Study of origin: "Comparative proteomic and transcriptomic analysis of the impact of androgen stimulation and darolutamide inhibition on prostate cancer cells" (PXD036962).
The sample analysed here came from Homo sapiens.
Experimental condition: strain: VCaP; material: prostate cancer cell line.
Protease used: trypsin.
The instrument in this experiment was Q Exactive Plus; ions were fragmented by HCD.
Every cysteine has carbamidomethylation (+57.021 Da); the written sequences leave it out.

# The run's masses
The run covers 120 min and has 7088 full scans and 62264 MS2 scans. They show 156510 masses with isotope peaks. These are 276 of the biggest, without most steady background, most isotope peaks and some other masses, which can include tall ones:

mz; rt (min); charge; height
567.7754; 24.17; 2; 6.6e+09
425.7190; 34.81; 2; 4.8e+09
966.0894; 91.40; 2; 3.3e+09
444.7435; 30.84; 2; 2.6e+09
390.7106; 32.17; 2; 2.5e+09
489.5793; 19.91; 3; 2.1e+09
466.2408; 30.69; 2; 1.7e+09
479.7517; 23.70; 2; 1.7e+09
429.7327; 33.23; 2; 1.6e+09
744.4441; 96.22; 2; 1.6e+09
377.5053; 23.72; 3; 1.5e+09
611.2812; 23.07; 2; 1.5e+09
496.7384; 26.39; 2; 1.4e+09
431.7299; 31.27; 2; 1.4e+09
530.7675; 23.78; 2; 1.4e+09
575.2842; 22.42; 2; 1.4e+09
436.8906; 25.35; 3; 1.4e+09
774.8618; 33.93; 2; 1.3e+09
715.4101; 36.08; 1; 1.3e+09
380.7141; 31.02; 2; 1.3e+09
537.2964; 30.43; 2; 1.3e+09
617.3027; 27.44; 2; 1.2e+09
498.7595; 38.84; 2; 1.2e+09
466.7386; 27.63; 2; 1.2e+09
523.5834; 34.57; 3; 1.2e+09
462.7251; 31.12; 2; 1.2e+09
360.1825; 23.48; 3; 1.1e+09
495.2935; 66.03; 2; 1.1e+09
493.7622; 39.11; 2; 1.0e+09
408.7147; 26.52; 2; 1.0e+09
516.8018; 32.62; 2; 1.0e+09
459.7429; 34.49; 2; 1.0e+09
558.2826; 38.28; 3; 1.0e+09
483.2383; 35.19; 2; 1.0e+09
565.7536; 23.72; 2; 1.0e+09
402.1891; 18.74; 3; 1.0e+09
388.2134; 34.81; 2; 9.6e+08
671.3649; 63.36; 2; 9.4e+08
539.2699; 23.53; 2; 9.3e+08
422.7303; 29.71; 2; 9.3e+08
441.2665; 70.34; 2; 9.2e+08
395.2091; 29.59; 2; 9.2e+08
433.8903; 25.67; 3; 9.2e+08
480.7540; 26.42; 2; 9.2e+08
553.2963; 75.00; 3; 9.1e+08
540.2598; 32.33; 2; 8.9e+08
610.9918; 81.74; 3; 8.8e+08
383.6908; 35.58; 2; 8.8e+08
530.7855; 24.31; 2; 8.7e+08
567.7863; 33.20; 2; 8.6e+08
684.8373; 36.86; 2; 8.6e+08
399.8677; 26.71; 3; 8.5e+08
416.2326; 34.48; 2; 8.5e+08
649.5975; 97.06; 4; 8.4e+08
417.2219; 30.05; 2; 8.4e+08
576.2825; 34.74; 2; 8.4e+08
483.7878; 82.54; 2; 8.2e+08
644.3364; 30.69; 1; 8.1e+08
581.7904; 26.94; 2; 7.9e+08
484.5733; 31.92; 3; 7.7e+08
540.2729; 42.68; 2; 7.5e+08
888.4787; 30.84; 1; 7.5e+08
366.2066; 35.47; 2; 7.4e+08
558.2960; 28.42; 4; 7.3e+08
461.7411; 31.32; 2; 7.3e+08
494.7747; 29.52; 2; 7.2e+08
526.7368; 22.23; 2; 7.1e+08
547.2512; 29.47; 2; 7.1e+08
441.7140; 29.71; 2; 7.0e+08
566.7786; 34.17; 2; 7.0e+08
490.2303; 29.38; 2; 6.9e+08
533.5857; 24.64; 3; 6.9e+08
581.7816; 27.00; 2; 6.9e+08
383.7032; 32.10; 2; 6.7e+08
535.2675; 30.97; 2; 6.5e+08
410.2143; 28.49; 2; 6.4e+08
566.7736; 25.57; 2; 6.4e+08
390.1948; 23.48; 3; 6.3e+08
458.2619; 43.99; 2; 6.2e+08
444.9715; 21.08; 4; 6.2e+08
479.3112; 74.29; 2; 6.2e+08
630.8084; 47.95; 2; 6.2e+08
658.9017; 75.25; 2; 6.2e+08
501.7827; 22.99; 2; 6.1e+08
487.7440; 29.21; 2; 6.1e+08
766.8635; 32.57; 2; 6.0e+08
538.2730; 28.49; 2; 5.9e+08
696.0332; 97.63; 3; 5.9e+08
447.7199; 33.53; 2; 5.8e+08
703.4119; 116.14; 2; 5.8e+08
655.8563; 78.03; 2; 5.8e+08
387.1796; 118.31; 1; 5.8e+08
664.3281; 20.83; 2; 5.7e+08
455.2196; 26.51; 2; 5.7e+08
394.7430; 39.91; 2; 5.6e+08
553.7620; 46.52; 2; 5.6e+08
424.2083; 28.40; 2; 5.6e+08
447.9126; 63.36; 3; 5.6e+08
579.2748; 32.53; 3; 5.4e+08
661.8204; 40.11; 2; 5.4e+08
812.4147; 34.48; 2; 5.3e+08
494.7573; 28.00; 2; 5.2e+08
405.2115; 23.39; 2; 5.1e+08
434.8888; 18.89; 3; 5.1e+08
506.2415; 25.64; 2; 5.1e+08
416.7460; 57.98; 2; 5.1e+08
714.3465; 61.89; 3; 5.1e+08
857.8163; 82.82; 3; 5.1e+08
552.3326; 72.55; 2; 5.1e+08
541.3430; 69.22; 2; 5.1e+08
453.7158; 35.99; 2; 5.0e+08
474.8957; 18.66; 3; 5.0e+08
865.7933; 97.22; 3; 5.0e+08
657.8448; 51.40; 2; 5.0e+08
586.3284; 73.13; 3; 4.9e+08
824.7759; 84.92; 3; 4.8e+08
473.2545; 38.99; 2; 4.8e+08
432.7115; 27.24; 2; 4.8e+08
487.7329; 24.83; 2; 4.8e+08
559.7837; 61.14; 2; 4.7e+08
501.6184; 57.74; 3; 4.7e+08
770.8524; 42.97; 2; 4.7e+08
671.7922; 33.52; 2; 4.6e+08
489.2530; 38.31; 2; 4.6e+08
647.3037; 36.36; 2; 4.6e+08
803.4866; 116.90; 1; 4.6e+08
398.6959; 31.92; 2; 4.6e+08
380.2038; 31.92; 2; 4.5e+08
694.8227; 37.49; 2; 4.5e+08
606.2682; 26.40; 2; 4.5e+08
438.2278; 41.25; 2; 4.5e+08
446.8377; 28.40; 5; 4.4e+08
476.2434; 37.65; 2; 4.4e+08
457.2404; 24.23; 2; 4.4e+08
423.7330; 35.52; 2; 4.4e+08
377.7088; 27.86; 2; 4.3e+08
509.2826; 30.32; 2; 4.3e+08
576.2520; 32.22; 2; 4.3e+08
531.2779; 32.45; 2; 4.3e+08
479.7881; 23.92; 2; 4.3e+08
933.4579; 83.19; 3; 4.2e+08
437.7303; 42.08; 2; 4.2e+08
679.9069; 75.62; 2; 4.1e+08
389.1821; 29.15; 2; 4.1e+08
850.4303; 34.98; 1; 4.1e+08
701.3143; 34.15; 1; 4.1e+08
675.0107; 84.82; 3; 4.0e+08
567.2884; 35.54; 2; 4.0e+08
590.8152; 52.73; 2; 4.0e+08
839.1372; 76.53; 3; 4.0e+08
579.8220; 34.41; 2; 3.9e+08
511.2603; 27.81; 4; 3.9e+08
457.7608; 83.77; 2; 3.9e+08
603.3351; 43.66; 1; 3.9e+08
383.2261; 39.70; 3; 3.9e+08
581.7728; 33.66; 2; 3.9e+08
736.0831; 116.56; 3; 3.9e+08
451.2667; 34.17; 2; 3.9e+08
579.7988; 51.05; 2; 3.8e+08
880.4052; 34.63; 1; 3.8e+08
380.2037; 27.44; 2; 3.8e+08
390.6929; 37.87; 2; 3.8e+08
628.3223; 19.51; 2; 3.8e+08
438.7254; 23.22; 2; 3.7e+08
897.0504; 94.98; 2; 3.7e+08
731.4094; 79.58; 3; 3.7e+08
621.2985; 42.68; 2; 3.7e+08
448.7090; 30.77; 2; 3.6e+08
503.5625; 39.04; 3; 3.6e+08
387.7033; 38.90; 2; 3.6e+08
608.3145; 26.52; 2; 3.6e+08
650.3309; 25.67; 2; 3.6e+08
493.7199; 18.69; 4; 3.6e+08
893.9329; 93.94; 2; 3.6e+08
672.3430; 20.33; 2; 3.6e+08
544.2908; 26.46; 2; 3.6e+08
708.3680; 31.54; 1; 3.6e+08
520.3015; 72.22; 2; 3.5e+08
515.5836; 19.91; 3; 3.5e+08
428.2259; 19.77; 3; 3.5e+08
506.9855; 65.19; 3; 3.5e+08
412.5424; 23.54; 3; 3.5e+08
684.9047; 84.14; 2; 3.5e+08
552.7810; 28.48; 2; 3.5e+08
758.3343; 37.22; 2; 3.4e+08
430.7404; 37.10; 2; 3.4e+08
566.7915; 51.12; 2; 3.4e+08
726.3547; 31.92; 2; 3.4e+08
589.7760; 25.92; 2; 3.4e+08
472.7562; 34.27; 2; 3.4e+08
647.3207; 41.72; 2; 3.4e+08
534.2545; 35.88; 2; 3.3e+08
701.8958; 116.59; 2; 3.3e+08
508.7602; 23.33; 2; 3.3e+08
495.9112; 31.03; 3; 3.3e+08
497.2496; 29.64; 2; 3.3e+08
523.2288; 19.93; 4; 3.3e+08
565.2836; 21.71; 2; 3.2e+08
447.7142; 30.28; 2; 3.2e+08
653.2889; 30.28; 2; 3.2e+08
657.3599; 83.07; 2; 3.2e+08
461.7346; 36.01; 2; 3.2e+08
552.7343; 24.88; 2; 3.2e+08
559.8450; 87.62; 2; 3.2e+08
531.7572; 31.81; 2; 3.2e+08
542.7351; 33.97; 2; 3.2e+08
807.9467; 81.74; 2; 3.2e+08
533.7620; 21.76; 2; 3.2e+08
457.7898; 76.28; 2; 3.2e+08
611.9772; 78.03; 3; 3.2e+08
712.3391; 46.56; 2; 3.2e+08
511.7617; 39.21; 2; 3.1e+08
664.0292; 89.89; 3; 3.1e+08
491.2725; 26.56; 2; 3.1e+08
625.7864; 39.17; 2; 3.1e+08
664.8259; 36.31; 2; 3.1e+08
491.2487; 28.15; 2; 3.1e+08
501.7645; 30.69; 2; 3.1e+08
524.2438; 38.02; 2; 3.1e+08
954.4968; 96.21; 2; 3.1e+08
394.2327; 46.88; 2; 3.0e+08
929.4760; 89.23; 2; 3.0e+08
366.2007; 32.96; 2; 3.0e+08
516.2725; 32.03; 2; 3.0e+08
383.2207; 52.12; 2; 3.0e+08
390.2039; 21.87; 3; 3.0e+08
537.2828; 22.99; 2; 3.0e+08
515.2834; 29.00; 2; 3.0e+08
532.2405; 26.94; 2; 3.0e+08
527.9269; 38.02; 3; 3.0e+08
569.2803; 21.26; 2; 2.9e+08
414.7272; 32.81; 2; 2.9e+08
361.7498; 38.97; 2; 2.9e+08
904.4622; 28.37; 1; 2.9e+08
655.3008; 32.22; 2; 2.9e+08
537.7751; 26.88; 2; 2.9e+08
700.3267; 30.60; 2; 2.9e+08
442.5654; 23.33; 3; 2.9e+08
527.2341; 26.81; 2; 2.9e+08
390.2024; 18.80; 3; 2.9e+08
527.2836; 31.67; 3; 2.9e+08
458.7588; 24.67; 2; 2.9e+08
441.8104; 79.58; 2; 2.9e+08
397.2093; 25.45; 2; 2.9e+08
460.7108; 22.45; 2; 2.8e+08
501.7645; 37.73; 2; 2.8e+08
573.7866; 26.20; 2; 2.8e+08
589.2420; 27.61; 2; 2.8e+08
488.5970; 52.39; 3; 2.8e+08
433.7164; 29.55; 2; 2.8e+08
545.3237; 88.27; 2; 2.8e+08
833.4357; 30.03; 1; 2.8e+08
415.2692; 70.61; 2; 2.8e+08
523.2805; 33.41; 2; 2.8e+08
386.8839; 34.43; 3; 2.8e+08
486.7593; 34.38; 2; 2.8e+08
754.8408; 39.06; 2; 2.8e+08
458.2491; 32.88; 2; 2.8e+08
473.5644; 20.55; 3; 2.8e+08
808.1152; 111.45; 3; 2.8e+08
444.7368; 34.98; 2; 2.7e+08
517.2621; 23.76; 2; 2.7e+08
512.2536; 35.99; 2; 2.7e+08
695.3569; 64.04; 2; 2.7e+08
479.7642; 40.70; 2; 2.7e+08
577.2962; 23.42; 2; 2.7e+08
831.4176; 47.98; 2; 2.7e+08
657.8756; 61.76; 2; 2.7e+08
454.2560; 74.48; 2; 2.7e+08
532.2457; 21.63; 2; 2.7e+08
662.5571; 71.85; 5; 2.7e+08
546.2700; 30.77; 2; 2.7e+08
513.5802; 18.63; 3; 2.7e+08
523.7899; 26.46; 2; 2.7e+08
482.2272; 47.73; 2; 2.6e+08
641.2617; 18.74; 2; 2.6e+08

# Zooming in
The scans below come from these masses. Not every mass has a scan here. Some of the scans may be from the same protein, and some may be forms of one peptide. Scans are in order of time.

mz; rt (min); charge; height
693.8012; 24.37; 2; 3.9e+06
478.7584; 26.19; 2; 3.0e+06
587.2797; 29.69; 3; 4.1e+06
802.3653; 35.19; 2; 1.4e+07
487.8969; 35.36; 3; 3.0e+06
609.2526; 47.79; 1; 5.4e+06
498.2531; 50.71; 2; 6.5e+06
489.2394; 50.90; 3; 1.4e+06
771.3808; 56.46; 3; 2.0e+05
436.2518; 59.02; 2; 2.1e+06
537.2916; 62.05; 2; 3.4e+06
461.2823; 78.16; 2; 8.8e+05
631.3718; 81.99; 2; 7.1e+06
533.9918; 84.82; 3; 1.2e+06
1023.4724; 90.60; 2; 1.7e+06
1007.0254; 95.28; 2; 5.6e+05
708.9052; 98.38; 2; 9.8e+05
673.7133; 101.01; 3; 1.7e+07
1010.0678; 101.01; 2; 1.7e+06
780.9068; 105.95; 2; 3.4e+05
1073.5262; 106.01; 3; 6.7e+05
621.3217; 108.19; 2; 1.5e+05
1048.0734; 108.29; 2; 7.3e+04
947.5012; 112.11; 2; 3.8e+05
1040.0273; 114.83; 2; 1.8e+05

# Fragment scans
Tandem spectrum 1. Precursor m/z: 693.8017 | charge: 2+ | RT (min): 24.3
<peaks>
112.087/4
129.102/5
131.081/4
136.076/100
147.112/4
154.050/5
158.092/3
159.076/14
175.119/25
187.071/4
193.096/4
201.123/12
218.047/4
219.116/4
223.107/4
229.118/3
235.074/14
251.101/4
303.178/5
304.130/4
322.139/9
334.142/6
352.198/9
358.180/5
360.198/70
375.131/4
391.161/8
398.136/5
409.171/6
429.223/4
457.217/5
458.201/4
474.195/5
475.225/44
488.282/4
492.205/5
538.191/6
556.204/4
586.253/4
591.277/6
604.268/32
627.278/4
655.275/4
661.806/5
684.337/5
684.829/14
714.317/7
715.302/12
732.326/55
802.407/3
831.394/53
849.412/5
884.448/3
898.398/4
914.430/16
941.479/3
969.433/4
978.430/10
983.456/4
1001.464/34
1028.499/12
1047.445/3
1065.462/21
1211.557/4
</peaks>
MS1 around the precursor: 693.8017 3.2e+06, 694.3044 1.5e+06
Peptide call: TGYSM(+15.99)VQEN(+0.98)GQR - secure, 99%
Protein: RNA-binding protein 47 (RBM47, A0AV96)
Fragment ions:
112.087: immonium R-NH3
131.081: a2
136.076: immonium Y
158.092: y1-NH3
159.076: b2
175.119: y1
223.107: internal YS-CO
235.074: internal SM(+15.99)
251.101: internal YS
303.178: y2
304.130: b3-H2O
322.139: b3
334.142: internal SM(+15.99)V
360.198: y3
391.161: b4-H2O
398.136: internal YSM(+15.99)
409.171: b4
457.217: y4-H2O
458.201: y4-NH3
475.225: y4
492.205: b5-CH4SO
538.191: b5-H2O
556.204: b5
586.253: y5-H2O
591.277: b6-CH4SO
604.268: y5
627.278: a6
655.275: b6
661.806: precursor-CH4SO²⁺
714.317: y6-H2O
715.302: y6-NH3
732.326: y6
831.394: y7
914.430: y8-CH4SO
978.430: y8
1001.464: y9-CH4SO
1047.445: y9-H2O
1065.462: y9

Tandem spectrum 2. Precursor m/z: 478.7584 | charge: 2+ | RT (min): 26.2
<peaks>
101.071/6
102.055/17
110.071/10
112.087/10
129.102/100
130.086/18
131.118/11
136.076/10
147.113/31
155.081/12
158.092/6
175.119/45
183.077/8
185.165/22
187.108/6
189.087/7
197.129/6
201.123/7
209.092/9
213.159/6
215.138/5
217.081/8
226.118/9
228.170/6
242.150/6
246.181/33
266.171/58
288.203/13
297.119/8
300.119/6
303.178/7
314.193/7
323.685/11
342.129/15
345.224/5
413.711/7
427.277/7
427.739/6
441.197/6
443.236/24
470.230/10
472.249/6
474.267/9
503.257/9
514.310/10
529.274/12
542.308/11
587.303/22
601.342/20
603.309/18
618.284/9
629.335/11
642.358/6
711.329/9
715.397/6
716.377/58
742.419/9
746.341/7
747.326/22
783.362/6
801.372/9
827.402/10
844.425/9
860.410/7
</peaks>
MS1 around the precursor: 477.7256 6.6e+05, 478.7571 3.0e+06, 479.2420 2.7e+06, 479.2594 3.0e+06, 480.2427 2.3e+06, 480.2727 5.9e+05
Peptide call: KQPEEGLR - favoured, 80%
Protein: Condensin-2 complex subunit G2 (NCAPG2, Q86XI2), if the peptide is right
Fragment ions:
101.071: immonium Q
102.055: immonium E
112.087: immonium R-NH3
158.092: y1-NH3
175.119: y1
288.203: y2
345.224: y3
474.267: y4
603.309: y5

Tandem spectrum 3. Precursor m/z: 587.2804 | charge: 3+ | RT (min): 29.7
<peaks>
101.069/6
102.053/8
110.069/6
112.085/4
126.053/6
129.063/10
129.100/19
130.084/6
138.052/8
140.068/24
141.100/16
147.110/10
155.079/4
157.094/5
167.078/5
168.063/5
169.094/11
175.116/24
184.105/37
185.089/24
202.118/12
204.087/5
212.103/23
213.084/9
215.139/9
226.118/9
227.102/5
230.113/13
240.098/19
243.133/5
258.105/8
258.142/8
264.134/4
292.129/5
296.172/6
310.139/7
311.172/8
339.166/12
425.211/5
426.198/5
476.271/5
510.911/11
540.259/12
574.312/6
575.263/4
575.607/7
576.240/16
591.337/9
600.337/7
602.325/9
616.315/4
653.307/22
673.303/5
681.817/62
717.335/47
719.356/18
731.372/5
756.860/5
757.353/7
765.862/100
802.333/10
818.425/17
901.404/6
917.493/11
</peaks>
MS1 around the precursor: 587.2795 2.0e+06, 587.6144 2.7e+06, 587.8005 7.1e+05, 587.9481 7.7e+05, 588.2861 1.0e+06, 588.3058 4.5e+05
Peptide call: QTPAGPETEEEPYRR - secure, 99%
Protein: Metaxin-1 (MTX1, Q13505)
Fragment ions:
101.069: a1
102.053: immonium E
175.116: y1
202.118: a2
212.103: b2-H2O
213.084: b2-NH3
226.118: internal PAG
227.102: internal PE
230.113: b2
296.172: y4²⁺
310.139: b3-NH3
425.211: y6²⁺
476.271: y3-H2O
510.911: y13³⁺
540.259: y8²⁺
574.312: y4-NH3
591.337: y4
653.307: y10²⁺
673.303: y11-NH3²⁺
681.817: y11²⁺
717.335: y12²⁺
756.860: y13-H2O²⁺
757.353: y13-NH3²⁺
765.862: y13²⁺

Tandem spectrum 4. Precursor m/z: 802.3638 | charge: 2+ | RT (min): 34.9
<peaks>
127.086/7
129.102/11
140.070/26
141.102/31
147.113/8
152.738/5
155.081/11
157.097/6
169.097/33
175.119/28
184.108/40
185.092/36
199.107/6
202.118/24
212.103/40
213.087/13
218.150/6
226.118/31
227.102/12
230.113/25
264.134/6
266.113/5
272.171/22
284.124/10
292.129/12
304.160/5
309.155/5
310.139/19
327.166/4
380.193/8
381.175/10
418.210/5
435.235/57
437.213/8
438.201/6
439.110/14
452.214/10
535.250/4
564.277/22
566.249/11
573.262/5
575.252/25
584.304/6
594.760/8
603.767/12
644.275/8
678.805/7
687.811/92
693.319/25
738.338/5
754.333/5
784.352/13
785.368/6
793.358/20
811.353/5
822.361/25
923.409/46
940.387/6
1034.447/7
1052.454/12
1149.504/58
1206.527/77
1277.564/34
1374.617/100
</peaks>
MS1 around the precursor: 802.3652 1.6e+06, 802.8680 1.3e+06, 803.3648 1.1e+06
Compared with scan 3, this peptide measures about 156.11 Da lighter. Recurring here: that scan's b2 and y1. Shifted by that mass, divided by the ion's charge: scan 3's y4 to 435.235 (y3 here), y10²⁺ to 575.252 (y9²⁺ here), y11²⁺ to 603.767 (y10²⁺ here), y13²⁺ to 687.811 (y12²⁺ here).
Peptide call: QTPAGPETEEEPYR - secure, 99%
Protein: Metaxin-1 (MTX1, Q13505)
Fragment ions:
127.086: internal GP-CO
141.102: internal PA-CO
155.081: internal GP
169.097: internal PA
175.119: y1
199.107: internal TP
202.118: a2
212.103: b2-H2O
213.087: b2-NH3
226.118: internal PAG
227.102: internal PE
230.113: b2
266.113: internal GPE-H2O
284.124: internal GPE
309.155: b3-H2O
310.139: b3-NH3
327.166: b3
380.193: b4-H2O
381.175: b4-NH3
418.210: y3-NH3
435.235: y3
437.213: b5-H2O
438.201: b5-NH3
452.214: internal PAGPE
535.250: b6-NH3
564.277: y4
566.249: y9-H2O²⁺
575.252: y9²⁺
594.760: y10-H2O²⁺
603.767: y10²⁺
678.805: y12-H2O²⁺
687.811: y12²⁺
693.319: y5
738.338: y13²⁺
793.358: precursor-H2O²⁺
822.361: y6
923.409: y7
1034.447: y8-H2O
1052.454: y8
1149.504: y9
1206.527: y10
1277.564: y11
1374.617: y12

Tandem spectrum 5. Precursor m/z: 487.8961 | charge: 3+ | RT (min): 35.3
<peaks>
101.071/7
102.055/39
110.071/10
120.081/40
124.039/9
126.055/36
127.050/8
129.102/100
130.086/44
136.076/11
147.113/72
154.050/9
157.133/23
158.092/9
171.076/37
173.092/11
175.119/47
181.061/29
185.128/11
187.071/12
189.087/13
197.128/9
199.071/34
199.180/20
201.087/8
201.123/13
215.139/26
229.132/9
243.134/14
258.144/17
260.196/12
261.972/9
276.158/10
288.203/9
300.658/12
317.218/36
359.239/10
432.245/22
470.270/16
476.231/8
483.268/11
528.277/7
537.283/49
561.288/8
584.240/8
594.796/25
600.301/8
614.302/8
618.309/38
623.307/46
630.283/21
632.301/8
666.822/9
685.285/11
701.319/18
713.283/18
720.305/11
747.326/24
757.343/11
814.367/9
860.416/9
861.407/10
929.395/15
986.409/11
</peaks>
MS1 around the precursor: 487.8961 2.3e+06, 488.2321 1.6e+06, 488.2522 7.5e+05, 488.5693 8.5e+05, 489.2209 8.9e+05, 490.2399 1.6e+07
Peptide call: ESGN(+0.98)GRELGEDGLK - secure, 99%
Protein: Aldehyde dehydrogenase X, mitochondrial (ALDH1B1, P30837)
Fragment ions:
102.055: a1
129.102: y1-H2O
130.086: y1-NH3
147.113: y1
187.071: internal GE
189.087: a2
199.071: b2-H2O
215.139: internal EL-CO
243.134: internal EL
260.196: y2
317.218: y3
432.245: y4
528.277: y10-H2O²⁺
537.283: y10²⁺
561.288: y5
584.240: b6-H2O
594.796: y11²⁺
600.301: y6-H2O
614.302: y12-H2O²⁺
618.309: y6
623.307: y12²⁺
666.822: y13²⁺
713.283: b7-H2O

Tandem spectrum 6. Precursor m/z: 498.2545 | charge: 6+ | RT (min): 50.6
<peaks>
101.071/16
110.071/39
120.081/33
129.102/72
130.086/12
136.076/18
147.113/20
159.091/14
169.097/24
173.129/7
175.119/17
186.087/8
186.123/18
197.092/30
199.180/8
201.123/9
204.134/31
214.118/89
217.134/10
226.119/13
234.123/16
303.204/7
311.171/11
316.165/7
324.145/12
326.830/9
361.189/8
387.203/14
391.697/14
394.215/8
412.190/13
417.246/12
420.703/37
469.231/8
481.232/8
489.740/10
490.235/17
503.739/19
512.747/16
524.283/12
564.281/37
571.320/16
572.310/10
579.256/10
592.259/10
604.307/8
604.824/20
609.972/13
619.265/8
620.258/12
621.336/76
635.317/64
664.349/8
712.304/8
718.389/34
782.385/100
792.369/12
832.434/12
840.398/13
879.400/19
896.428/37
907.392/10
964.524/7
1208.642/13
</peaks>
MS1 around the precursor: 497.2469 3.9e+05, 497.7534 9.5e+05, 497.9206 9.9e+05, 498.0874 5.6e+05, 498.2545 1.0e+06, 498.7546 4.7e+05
Peptide call: KPFHTDNPSIQGQWHPFTNKPTTFR with an M+3 precursor - probable, 85%
Protein: Large ribosomal subunit protein mL43 (MRPL43, Q8N983)
Fragment ions:
101.071: immonium Q
110.071: immonium H
120.081: immonium F
159.091: immonium W
175.119: y1
311.171: y5²⁺
412.190: b7-NH3²⁺
420.703: b7²⁺
469.231: b8²⁺
503.739: b9-H2O²⁺
512.747: b9²⁺
524.283: y4
604.307: y5-NH3
604.824: y10²⁺
621.336: y5
664.349: y11-H2O²⁺
712.304: internal PFHTDN
840.398: b7
964.524: y8
1208.642: y10

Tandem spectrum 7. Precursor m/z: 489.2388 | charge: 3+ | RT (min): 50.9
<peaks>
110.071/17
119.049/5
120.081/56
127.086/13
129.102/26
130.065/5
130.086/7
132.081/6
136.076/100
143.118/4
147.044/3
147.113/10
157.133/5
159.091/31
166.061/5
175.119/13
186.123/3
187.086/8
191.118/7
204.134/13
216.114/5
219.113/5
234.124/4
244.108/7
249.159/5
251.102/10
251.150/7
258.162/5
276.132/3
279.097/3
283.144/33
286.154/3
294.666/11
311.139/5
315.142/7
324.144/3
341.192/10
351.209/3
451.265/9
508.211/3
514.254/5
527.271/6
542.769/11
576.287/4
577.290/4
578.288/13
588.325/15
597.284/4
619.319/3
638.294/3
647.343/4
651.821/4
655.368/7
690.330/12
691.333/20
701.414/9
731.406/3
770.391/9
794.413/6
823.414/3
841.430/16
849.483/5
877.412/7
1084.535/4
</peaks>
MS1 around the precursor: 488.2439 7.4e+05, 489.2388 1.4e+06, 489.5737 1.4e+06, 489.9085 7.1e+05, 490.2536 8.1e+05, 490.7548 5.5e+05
Peptide call: YFAGWADKWHGK - secure, 99%
Protein: Aldehyde dehydrogenase X, mitochondrial (ALDH1B1, P30837)
Fragment ions:
110.071: immonium H
120.081: immonium F
129.102: y1-H2O
130.086: y1-NH3
136.076: immonium Y
147.113: y1
159.091: immonium W
186.123: y2-H2O
191.118: internal FA-CO
204.134: y2
216.114: internal GW-CO
219.113: internal FA
244.108: internal GW
276.132: internal FAG
283.144: a2
311.139: b2
315.142: internal AGW
324.144: internal WH
341.192: y3
514.254: y8²⁺
527.271: y4
542.769: y9²⁺
578.288: y10²⁺
651.821: y11²⁺
655.368: y5
770.391: y6
823.414: y7-H2O
841.430: y7
1084.535: y9

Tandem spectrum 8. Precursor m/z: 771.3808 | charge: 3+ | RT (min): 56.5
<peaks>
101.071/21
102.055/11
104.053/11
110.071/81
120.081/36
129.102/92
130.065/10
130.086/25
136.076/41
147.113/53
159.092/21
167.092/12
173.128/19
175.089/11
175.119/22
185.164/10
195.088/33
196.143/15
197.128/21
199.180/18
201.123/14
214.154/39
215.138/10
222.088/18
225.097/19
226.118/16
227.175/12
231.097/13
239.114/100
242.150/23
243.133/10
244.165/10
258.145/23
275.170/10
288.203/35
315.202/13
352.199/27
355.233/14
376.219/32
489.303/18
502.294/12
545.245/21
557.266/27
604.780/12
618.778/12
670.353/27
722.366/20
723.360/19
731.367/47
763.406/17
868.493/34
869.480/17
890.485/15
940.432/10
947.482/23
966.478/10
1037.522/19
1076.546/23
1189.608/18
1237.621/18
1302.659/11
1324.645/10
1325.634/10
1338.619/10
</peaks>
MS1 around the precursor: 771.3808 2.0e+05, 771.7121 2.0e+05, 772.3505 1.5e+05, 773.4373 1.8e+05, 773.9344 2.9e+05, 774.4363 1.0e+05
Peptide call: THISNNHGNNFWNSSLLTQK - probable, 90%
Protein: Zinc finger protein 761 (ZNF761, Q86XN6)
Fragment ions:
101.071: immonium Q
110.071: immonium H
120.081: immonium F
129.102: y1-H2O
130.086: y1-NH3
147.113: y1
159.092: immonium W
239.114: b2
258.145: y2-NH3
275.170: y2
352.199: b3
376.219: y3
489.303: y4
545.245: b10²⁺
618.778: b11²⁺
890.485: y8

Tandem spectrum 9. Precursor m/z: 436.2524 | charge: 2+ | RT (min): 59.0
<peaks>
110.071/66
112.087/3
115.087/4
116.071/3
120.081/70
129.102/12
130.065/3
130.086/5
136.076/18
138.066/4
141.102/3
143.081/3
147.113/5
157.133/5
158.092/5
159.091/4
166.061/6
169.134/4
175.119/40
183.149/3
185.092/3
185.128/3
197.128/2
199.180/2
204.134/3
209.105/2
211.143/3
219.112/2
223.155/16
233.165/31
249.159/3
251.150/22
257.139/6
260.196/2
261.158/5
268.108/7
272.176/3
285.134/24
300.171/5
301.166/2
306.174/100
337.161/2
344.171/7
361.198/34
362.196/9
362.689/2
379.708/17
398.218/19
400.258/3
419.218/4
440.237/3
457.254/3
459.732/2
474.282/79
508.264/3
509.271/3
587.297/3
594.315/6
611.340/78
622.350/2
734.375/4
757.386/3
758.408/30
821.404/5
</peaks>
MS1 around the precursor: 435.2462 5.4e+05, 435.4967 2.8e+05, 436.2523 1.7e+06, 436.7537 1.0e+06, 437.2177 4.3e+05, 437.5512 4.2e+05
Peptide call: FGRLHNK - uncertain, 50%; alternatively FLHRGNK - outside chance, 10%
The fragments do not clearly separate these candidates.
Fragment ions, taking the likeliest candidate:
110.071: immonium H
112.087: immonium R-NH3
120.081: immonium F
129.102: y1-H2O
130.086: y1-NH3
147.113: y1
223.155: internal LH-CO
251.150: internal LH
261.158: y2
306.174: b5²⁺
344.171: b3-NH3
361.198: b3
398.218: y3
457.254: b4-NH3
474.282: b4
594.315: b5-NH3
611.340: b5

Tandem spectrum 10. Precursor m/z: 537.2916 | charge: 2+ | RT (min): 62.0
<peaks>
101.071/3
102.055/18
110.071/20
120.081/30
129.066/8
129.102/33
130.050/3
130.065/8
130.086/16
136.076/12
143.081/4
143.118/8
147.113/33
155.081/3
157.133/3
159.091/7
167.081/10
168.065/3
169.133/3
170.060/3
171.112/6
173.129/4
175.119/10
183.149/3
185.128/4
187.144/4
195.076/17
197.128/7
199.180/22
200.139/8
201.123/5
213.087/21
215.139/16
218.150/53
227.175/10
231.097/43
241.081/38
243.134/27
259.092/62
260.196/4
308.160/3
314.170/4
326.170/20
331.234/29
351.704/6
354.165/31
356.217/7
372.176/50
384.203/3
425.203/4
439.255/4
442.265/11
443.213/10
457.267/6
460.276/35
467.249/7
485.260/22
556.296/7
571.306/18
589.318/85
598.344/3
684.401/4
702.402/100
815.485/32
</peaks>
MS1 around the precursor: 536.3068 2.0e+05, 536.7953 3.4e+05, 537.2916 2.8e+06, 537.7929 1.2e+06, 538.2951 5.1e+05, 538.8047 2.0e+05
Peptide call: EEILEEIAK - secure, 99%
Protein: RNA-binding protein 47 (RBM47, A0AV96)
Fragment ions:
102.055: a1
129.102: y1-H2O
130.086: y1-NH3
147.113: y1
157.133: internal IA-CO
185.128: internal IA
199.180: internal IL-CO
200.139: y2-H2O
201.123: y2-NH3
215.139: internal EI-CO
218.150: y2
227.175: internal IL
231.097: a2
241.081: b2-H2O
243.134: internal EI
259.092: b2
314.170: internal EIA
331.234: y3
351.704: y6²⁺
354.165: b3-H2O
356.217: internal EIL
372.176: b3
442.265: y4-H2O
443.213: internal EEIA
457.267: a4
460.276: y4
467.249: b4-H2O
485.260: b4
571.306: y5-H2O
589.318: y5
702.402: y6
815.485: y7

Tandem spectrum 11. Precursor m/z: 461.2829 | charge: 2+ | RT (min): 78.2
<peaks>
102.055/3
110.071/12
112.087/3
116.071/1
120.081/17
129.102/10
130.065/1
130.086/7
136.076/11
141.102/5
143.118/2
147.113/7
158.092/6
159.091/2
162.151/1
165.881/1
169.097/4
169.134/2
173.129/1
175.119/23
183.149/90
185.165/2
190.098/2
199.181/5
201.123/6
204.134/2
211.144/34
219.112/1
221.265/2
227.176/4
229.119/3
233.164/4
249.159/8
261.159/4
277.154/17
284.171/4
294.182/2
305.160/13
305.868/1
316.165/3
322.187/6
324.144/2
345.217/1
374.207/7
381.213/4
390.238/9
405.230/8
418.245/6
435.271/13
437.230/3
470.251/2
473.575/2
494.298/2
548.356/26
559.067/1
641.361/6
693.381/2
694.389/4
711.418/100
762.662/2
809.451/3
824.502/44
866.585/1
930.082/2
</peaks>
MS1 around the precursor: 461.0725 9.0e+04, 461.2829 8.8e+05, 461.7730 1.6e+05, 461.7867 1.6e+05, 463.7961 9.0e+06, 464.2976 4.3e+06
Peptide call: PLYLIFR - secure, 99%
Protein: Integrator complex subunit 3 (INTS3, Q68E01)
Fragment ions:
112.087: immonium R-NH3
120.081: immonium F
136.076: immonium Y
158.092: y1-NH3
175.119: y1
183.149: a2
199.181: internal LI-CO
211.144: b2
227.176: internal LI
233.164: internal IF-CO
249.159: internal LY-CO
261.159: internal IF
277.154: internal LY
305.160: y2-NH3
322.187: y2
374.207: b3
390.238: internal LYL
418.245: y3-NH3
435.271: y3
548.356: y4
694.389: y5-NH3
711.418: y5
824.502: y6

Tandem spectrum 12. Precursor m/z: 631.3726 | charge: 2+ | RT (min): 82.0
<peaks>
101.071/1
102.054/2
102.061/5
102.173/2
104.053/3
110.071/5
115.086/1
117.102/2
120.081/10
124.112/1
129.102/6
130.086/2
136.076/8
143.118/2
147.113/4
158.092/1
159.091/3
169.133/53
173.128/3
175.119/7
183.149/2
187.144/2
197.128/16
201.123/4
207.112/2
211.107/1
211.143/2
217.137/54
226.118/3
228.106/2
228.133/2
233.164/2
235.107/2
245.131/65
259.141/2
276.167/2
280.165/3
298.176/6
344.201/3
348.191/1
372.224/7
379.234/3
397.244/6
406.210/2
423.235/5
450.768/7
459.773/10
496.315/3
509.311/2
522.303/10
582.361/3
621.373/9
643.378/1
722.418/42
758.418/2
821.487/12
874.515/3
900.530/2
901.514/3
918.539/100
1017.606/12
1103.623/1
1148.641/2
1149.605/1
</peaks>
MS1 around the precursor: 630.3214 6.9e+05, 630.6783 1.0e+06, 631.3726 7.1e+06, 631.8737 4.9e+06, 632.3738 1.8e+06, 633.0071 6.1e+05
Peptide call: LMVPVTVVFTR - secure, 99%
Protein: GPI-anchor transamidase component PIGS (PIGS, Q96S52)
Fragment ions:
104.053: immonium M
120.081: immonium F
158.092: y1-NH3
169.133: internal VP-CO
173.128: internal VT-CO
175.119: y1
197.128: internal VP
201.123: internal VT
217.137: a2
245.131: b2
259.141: y2-NH3
276.167: y2
280.165: internal PVT-H2O
298.176: internal PVT
344.201: b3
348.191: internal VFT
397.244: internal VPVT
406.210: y3-NH3
423.235: y3
450.768: y8-H2O²⁺
459.773: y8²⁺
496.315: internal PVTVV
509.311: y9²⁺
522.303: y4
621.373: y5
643.378: internal PVTVVF
722.418: y6
821.487: y7
900.530: y8-H2O
901.514: y8-NH3
918.539: y8
1017.606: y9
1148.641: y10

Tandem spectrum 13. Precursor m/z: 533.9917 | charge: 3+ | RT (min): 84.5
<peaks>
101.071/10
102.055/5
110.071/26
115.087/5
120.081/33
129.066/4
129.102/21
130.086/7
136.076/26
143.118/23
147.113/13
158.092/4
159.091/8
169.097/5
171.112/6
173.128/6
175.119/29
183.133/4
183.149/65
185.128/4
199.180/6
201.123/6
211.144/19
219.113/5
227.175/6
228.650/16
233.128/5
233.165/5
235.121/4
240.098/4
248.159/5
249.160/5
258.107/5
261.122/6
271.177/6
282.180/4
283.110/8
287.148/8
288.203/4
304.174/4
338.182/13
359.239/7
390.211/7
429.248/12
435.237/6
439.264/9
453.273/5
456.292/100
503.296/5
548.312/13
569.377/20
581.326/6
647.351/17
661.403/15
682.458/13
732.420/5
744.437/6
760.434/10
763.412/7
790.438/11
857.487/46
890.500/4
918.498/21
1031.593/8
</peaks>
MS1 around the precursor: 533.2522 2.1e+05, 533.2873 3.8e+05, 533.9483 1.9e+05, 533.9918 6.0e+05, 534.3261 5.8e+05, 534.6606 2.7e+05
Peptide call: LSHPLLEQLLPALR - secure, 99%
Protein: Condensin-2 complex subunit G2 (NCAPG2, Q86XI2)
Fragment ions:
101.071: immonium Q
102.055: immonium E
110.071: immonium H
158.092: y1-NH3
169.097: internal PA
173.128: a2
175.119: y1
183.149: internal PL-CO
185.128: internal AL
199.180: internal LL-CO
201.123: b2
211.144: internal PL
227.175: internal LL
228.650: y4²⁺
235.121: internal HP
240.098: internal EQ-H2O
258.107: internal EQ
271.177: y2-NH3
282.180: internal LPA
288.203: y2
338.182: b3
359.239: y3
435.237: b4
439.264: y4-NH3
453.273: internal PLLE
456.292: y4
548.312: b5
569.377: y5
581.326: internal PLLEQ
661.403: b6
682.458: y6
790.438: b7
918.498: b8
1031.593: b9

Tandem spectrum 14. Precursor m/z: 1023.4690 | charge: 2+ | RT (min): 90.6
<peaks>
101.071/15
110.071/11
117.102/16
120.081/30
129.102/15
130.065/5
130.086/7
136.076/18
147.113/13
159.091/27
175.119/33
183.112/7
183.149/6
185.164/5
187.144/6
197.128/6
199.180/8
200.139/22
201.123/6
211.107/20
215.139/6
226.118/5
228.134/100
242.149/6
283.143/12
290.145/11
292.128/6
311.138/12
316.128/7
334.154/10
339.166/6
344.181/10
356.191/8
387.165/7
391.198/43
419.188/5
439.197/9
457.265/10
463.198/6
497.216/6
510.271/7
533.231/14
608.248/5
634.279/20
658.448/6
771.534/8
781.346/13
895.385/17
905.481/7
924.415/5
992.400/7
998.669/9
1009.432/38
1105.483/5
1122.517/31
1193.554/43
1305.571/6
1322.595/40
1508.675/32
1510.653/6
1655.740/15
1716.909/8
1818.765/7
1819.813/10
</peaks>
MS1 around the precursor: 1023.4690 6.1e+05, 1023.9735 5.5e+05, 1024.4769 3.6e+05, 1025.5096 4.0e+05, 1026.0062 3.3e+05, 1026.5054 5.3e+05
Peptide call: VQYFWEALNNFTNEDR - secure, 99%
Protein: E3 ubiquitin-protein ligase HECTD3 (HECTD3, Q5T447)
Fragment ions:
101.071: immonium Q
120.081: immonium F
136.076: immonium Y
159.091: immonium W
175.119: y1
200.139: a2
211.107: b2-NH3
228.134: b2
283.143: internal YF-CO
290.145: y2
292.128: internal QY
311.138: internal YF
316.128: internal WE
334.154: internal FW
387.165: internal WEA
391.198: b3
419.188: y3
439.197: internal QYF
463.198: internal FWE
497.216: internal YFW
533.231: y4
634.279: y5
781.346: y6
895.385: y7
992.400: y8-NH3
1009.432: y8
1105.483: y9-NH3
1122.517: y9
1193.554: y10
1305.571: y11-NH3
1322.595: y11
1508.675: y12
1655.740: y13

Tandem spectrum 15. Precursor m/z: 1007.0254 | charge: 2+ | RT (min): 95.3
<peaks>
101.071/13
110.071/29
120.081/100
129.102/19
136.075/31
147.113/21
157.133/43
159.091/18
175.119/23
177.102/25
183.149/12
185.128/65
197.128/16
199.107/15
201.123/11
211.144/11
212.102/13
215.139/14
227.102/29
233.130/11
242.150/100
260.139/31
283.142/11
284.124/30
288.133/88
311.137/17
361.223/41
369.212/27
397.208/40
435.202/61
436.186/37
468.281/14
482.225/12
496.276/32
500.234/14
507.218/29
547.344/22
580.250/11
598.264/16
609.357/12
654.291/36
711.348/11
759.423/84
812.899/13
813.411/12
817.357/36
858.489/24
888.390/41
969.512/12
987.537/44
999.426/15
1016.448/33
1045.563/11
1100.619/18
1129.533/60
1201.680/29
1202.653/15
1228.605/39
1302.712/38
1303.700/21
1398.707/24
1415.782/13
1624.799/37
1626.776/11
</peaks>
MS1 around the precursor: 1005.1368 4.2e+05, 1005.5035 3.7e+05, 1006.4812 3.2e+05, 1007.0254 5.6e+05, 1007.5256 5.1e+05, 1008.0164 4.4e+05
Peptide call: TWFYITTIEVPDSSILK - probable, 90%
Protein: DENN domain-containing protein 10 (DENND10, Q8TCE6)
Fragment ions:
120.081: immonium F
129.102: y1-H2O
136.075: immonium Y
147.113: y1
159.091: immonium W
260.139: a2
288.133: b2
435.202: b3
500.234: internal PDSSI
547.344: y5
580.250: b4-H2O
598.264: b4
711.348: b5
759.423: y7
858.489: y8
987.537: y9
1100.619: y10
1302.712: y12
1415.782: y13
Further peaks fit a co-eluting peptide: ALGFPEGLVIQAYFACEK/2 at m/z 1007.01, with b2 185.128, b3 242.150, y3 436.186, y4 507.218, y5 654.291, y6 817.357, y7 888.390, y8 1016.448, y9 1129.533, y10 1228.605, y12 1398.707, y14 1624.799

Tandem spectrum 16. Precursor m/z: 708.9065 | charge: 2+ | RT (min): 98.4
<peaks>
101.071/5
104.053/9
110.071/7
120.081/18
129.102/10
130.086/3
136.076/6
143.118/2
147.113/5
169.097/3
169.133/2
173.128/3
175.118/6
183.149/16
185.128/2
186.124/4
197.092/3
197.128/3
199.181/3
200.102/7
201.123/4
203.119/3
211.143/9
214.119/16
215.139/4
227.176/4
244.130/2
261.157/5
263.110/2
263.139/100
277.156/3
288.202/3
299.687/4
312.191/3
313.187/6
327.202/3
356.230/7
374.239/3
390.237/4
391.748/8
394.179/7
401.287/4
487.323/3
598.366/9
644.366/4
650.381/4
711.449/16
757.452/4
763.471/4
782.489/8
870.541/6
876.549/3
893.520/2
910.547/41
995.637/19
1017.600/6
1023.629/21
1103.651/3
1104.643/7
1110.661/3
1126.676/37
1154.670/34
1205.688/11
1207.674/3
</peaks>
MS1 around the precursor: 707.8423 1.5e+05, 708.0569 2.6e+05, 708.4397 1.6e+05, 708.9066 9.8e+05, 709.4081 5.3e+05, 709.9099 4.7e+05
Peptide call: no confident match
A peptide near this m/z would explain some peaks: VNVNLLIYLLNK/2 at m/z 708.44, with y1 147.113, b2 214.119, y2 261.157, b3 313.187, y3 374.239, y4 487.323, y6 763.471, y7 876.549

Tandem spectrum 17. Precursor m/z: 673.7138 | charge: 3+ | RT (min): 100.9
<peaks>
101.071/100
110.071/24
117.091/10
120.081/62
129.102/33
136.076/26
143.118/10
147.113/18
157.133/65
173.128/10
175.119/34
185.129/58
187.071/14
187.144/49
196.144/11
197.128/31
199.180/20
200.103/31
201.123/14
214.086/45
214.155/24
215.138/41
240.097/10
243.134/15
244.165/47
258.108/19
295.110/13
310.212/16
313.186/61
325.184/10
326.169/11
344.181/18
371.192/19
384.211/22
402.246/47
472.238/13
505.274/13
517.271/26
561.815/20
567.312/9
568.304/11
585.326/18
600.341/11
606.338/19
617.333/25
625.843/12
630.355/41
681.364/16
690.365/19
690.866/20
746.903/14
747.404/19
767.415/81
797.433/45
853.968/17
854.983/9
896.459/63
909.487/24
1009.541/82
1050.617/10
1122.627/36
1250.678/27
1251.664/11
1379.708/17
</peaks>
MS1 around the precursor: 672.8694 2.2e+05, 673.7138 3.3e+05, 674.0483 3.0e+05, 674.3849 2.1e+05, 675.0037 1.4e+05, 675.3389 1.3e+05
Peptide call: LAQLTLEQILEHLDNLR - secure, 99%
Protein: Integrator complex subunit 3 (INTS3, Q68E01)
Fragment ions:
101.071: immonium Q
110.071: immonium H
157.133: a2
175.119: y1
185.129: b2
187.144: internal LT-CO
197.128: internal LT-H2O
200.103: internal AQ
215.138: internal LT
240.097: internal EQ-H2O
243.134: internal LE
258.108: internal EQ
313.186: b3
326.169: internal TLE-H2O
344.181: internal TLE
371.192: internal LEQ
384.211: y6²⁺
402.246: y3
472.238: internal TLEQ
505.274: y8²⁺
517.271: y4
561.815: y9²⁺
617.333: y10-NH3²⁺
625.843: y10²⁺
630.355: y5
681.364: y11-H2O²⁺
690.365: y11²⁺
690.866: y11²⁺ iso1
746.903: y12²⁺
747.404: y12²⁺ iso1
767.415: y6
797.433: y13²⁺
853.968: y14²⁺
896.459: y7
909.487: y15-NH3²⁺
1009.541: y8
1122.627: y9
1250.678: y10
1379.708: y11

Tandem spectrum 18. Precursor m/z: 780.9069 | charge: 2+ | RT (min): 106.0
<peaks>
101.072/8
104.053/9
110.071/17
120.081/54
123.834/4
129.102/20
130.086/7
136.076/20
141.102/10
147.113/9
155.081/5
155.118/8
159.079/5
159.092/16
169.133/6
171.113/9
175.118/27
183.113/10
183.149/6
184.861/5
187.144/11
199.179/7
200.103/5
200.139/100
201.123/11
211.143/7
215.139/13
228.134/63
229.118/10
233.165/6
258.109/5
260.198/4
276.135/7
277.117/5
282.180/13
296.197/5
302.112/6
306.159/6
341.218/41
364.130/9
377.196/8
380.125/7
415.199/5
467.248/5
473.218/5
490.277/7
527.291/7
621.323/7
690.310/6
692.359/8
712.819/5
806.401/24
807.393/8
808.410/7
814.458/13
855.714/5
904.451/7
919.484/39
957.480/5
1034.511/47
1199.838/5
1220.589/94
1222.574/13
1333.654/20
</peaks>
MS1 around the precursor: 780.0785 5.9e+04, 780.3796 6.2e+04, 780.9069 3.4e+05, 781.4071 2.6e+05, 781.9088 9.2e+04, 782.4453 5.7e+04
Peptide call: NLIWDINAMLAMR - secure, 99%
Protein: Mediator of RNA polymerase II transcription subunit 30 (MED30, Q96HR3)
Fragment ions:
104.053: immonium M
159.092: immonium W
175.118: y1
200.139: a2
201.123: internal DI-CO
228.134: b2
229.118: internal DI
302.112: internal WD
306.159: y2
341.218: b3
377.196: y3
415.199: internal IWD
490.277: y4
621.323: y5
692.359: y6
806.401: y7
919.484: y8
1034.511: y9
1220.589: y10

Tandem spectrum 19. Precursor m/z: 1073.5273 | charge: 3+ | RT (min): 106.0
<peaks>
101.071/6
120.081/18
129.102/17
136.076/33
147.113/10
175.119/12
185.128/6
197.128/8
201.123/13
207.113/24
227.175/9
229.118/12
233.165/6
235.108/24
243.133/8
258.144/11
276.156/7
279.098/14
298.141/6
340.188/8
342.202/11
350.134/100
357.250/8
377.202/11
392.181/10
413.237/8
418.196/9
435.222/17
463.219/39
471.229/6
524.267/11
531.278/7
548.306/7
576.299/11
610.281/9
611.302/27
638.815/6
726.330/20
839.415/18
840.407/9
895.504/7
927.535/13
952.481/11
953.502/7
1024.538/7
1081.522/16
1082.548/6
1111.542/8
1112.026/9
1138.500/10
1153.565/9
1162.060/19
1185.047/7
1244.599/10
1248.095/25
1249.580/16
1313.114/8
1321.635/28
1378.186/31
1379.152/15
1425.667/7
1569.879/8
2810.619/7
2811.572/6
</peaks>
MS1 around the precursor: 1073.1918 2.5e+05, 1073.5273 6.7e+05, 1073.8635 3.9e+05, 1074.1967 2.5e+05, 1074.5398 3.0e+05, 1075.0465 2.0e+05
Peptide call: AYDILFGDTPRPAQAEDLYEILDSFTEK with an M+1 precursor - secure, 99%
Protein: SH3 domain-containing YSC84-like protein 1 (SH3YL1, Q96HL8)
Fragment ions:
101.071: immonium Q
120.081: immonium F
129.102: y1-H2O
136.076: immonium Y
147.113: y1
201.123: internal DI-CO
207.113: a2
227.175: internal IL
229.118: internal DI
235.108: b2
243.133: internal EI
258.144: y2-H2O
276.156: y2
279.098: internal YD
342.202: internal DIL
350.134: b3
377.202: y3
392.181: internal YDI
435.222: a4
463.219: b4
524.267: y4
548.306: a5
576.299: b5
611.302: y5
726.330: y6
839.415: y7
952.481: y8
1081.522: y9
1111.542: y19²⁺
1153.565: y20-NH3²⁺
1162.060: y20²⁺
1244.599: y10
1248.095: y22²⁺
1313.114: y23-NH3²⁺
1321.635: y23²⁺
1378.186: y24²⁺

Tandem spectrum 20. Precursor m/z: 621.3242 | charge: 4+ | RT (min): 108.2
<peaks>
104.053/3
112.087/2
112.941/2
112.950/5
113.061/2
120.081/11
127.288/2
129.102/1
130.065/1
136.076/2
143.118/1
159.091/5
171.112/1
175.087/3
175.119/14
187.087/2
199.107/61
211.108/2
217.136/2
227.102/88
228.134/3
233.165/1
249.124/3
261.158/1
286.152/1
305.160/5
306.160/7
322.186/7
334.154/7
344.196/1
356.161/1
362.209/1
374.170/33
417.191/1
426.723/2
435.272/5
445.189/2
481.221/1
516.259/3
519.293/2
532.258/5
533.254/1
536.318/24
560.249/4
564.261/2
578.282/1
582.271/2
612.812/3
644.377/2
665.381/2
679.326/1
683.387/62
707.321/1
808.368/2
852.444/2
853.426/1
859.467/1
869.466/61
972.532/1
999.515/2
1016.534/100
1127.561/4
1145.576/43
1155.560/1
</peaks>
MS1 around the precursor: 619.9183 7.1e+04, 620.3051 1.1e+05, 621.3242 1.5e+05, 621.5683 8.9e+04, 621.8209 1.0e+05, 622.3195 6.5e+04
Peptide call: none found

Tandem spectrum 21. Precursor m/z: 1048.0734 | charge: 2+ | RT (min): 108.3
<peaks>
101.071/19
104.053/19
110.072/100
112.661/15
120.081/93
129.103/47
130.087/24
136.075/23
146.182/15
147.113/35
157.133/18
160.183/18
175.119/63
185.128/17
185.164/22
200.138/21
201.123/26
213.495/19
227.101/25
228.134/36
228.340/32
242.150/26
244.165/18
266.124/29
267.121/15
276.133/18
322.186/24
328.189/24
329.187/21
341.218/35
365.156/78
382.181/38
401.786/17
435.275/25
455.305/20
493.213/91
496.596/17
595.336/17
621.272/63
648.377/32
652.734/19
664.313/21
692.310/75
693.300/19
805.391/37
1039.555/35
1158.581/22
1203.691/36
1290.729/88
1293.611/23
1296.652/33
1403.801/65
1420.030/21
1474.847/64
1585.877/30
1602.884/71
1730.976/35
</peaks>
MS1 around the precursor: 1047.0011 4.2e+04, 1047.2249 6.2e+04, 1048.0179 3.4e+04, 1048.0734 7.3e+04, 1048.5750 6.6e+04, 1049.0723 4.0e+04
Peptide call: (+27.99)-AQHQQALSSLELLNVLFR - probable, 85%
Protein: Myb-binding protein 1A (MYBBP1A, Q9BQG0)
Fragment ions:
101.071: immonium Q
110.072: immonium H
120.081: immonium F
157.133: internal AL-CO
175.119: y1
185.128: internal AL
200.138: internal LN-CO
201.123: internal LS
228.134: internal LN
266.124: internal QH
322.186: y2
341.218: internal LLN
365.156: b3
435.275: y3
493.213: b4
621.272: b5
648.377: y5
664.313: a6
692.310: b6
805.391: b7
1039.555: precursor-NH3²⁺
1203.691: y10
1290.729: y11
1403.801: y12
1474.847: y13
1585.877: y14-NH3
1730.976: y15

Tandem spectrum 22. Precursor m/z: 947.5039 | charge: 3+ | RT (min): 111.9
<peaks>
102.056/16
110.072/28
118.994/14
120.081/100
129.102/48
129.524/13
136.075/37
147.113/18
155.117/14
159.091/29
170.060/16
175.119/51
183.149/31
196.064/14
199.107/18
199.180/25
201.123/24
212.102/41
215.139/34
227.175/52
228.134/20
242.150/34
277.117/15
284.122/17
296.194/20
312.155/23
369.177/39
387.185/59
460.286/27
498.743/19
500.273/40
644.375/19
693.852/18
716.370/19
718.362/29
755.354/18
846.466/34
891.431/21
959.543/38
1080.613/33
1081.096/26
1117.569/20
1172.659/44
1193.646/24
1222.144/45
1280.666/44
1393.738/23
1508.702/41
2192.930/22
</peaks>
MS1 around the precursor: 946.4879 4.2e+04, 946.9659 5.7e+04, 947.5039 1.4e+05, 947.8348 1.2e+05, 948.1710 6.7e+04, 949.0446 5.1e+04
Peptide call: WPNPDAPISSTFELINVIKEEALTR - probable, 90%
Protein: Receptor-type tyrosine-protein phosphatase gamma (PTPRG, P23470)
Fragment ions:
102.056: immonium E
120.081: immonium F
159.091: immonium W
175.119: y1
284.122: internal PDA
369.177: internal KEE-H2O
387.185: internal KEE
460.286: y4
500.273: internal IKEE
718.362: y6
846.466: y7
891.431: b8
959.543: y8
1080.613: y19²⁺
1117.569: b20-H2O²⁺
1172.659: y10
1222.144: y22²⁺

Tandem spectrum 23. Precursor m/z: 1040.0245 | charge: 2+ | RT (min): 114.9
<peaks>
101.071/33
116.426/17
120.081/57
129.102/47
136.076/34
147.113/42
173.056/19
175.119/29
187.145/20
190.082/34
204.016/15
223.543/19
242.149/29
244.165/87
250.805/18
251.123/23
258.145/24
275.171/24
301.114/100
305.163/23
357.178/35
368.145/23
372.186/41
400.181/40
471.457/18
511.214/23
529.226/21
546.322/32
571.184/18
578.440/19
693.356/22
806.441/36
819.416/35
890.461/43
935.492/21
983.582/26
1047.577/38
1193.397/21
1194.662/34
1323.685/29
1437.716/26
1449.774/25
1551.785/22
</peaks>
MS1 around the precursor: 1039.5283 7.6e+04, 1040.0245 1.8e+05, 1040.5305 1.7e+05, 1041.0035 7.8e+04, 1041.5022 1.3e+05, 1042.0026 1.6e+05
Peptide call: N(+0.98)GQVELNEFLQLM(+15.99)SAIQK - secure, 98%
Protein: Glycerol-3-phosphate dehydrogenase, mitochondrial (GPD2, P43304)
Fragment ions:
101.071: immonium Q
120.081: immonium F
129.102: y1-H2O
147.113: y1
173.056: b2
242.149: internal LQ
258.145: y2-NH3
275.171: y2
301.114: b3
357.178: internal QVE
372.186: a4
400.181: b4
511.214: b5-H2O
529.226: b5
546.322: y5
693.356: y6
806.441: y7
983.582: y9-CH4SO
1047.577: y9
1194.662: y10
1323.685: y11
1437.716: y12

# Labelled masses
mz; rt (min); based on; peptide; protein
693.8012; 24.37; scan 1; TGYSM(+15.99)VQEN(+0.98)GQR; RBM47
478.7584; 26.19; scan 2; KQPEEGLR (uncertain); NCAPG2, if the peptide is right
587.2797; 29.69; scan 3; QTPAGPETEEEPYRR; MTX1
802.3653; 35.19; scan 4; QTPAGPETEEEPYR; MTX1
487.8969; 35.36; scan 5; ESGN(+0.98)GRELGEDGLK; ALDH1B1
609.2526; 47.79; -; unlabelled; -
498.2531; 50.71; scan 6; KPFHTDNPSIQGQWHPFTNKPTTFR with an M+3 precursor; MRPL43
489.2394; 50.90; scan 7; YFAGWADKWHGK; ALDH1B1
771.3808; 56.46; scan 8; THISNNHGNNFWNSSLLTQK; ZNF761
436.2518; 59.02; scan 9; FGRLHNK (only a guess); -
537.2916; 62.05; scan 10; EEILEEIAK; RBM47
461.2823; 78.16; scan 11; PLYLIFR; INTS3
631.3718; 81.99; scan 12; LMVPVTVVFTR; PIGS
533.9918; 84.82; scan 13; LSHPLLEQLLPALR; NCAPG2
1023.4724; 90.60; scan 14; VQYFWEALNNFTNEDR; HECTD3
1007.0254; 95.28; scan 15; TWFYITTIEVPDSSILK; DENND10
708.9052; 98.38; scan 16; unlabelled; -
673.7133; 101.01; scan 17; LAQLTLEQILEHLDNLR; INTS3
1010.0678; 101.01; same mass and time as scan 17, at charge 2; LAQLTLEQILEHLDNLR; INTS3
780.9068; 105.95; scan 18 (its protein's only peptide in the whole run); NLIWDINAMLAMR; MED30 (rests on one peptide)
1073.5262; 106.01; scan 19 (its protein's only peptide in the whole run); AYDILFGDTPRPAQAEDLYEILDSFTEK with an M+1 precursor; SH3YL1 (rests on one peptide)
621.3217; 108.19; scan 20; unlabelled; -
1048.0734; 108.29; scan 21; (+27.99)-AQHQQALSSLELLNVLFR; MYBBP1A
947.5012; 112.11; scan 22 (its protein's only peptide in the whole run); WPNPDAPISSTFELINVIKEEALTR; PTPRG (rests on one peptide)
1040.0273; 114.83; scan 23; N(+0.98)GQVELNEFLQLM(+15.99)SAIQK; GPD2

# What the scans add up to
- Scans 1 and 10: 2 peptides of RNA-binding protein 47 (RBM47, A0AV96). These scans cover residues 42-53 and 165-173 of its 593 residues.
- Scans 3 and 4: 2 peptides of Metaxin-1 (MTX1, Q13505). These scans cover residues 403-417 of its 466 residues.
- Scans 5 and 7: 2 peptides of Aldehyde dehydrogenase X, mitochondrial (ALDH1B1, P30837). These scans cover residues 148-159 and 487-500 of its 517 residues.
- Scans 11 and 17: 2 peptides of Integrator complex subunit 3 (INTS3, Q68E01). These scans cover residues 652-658 and 916-932 of its 1043 residues.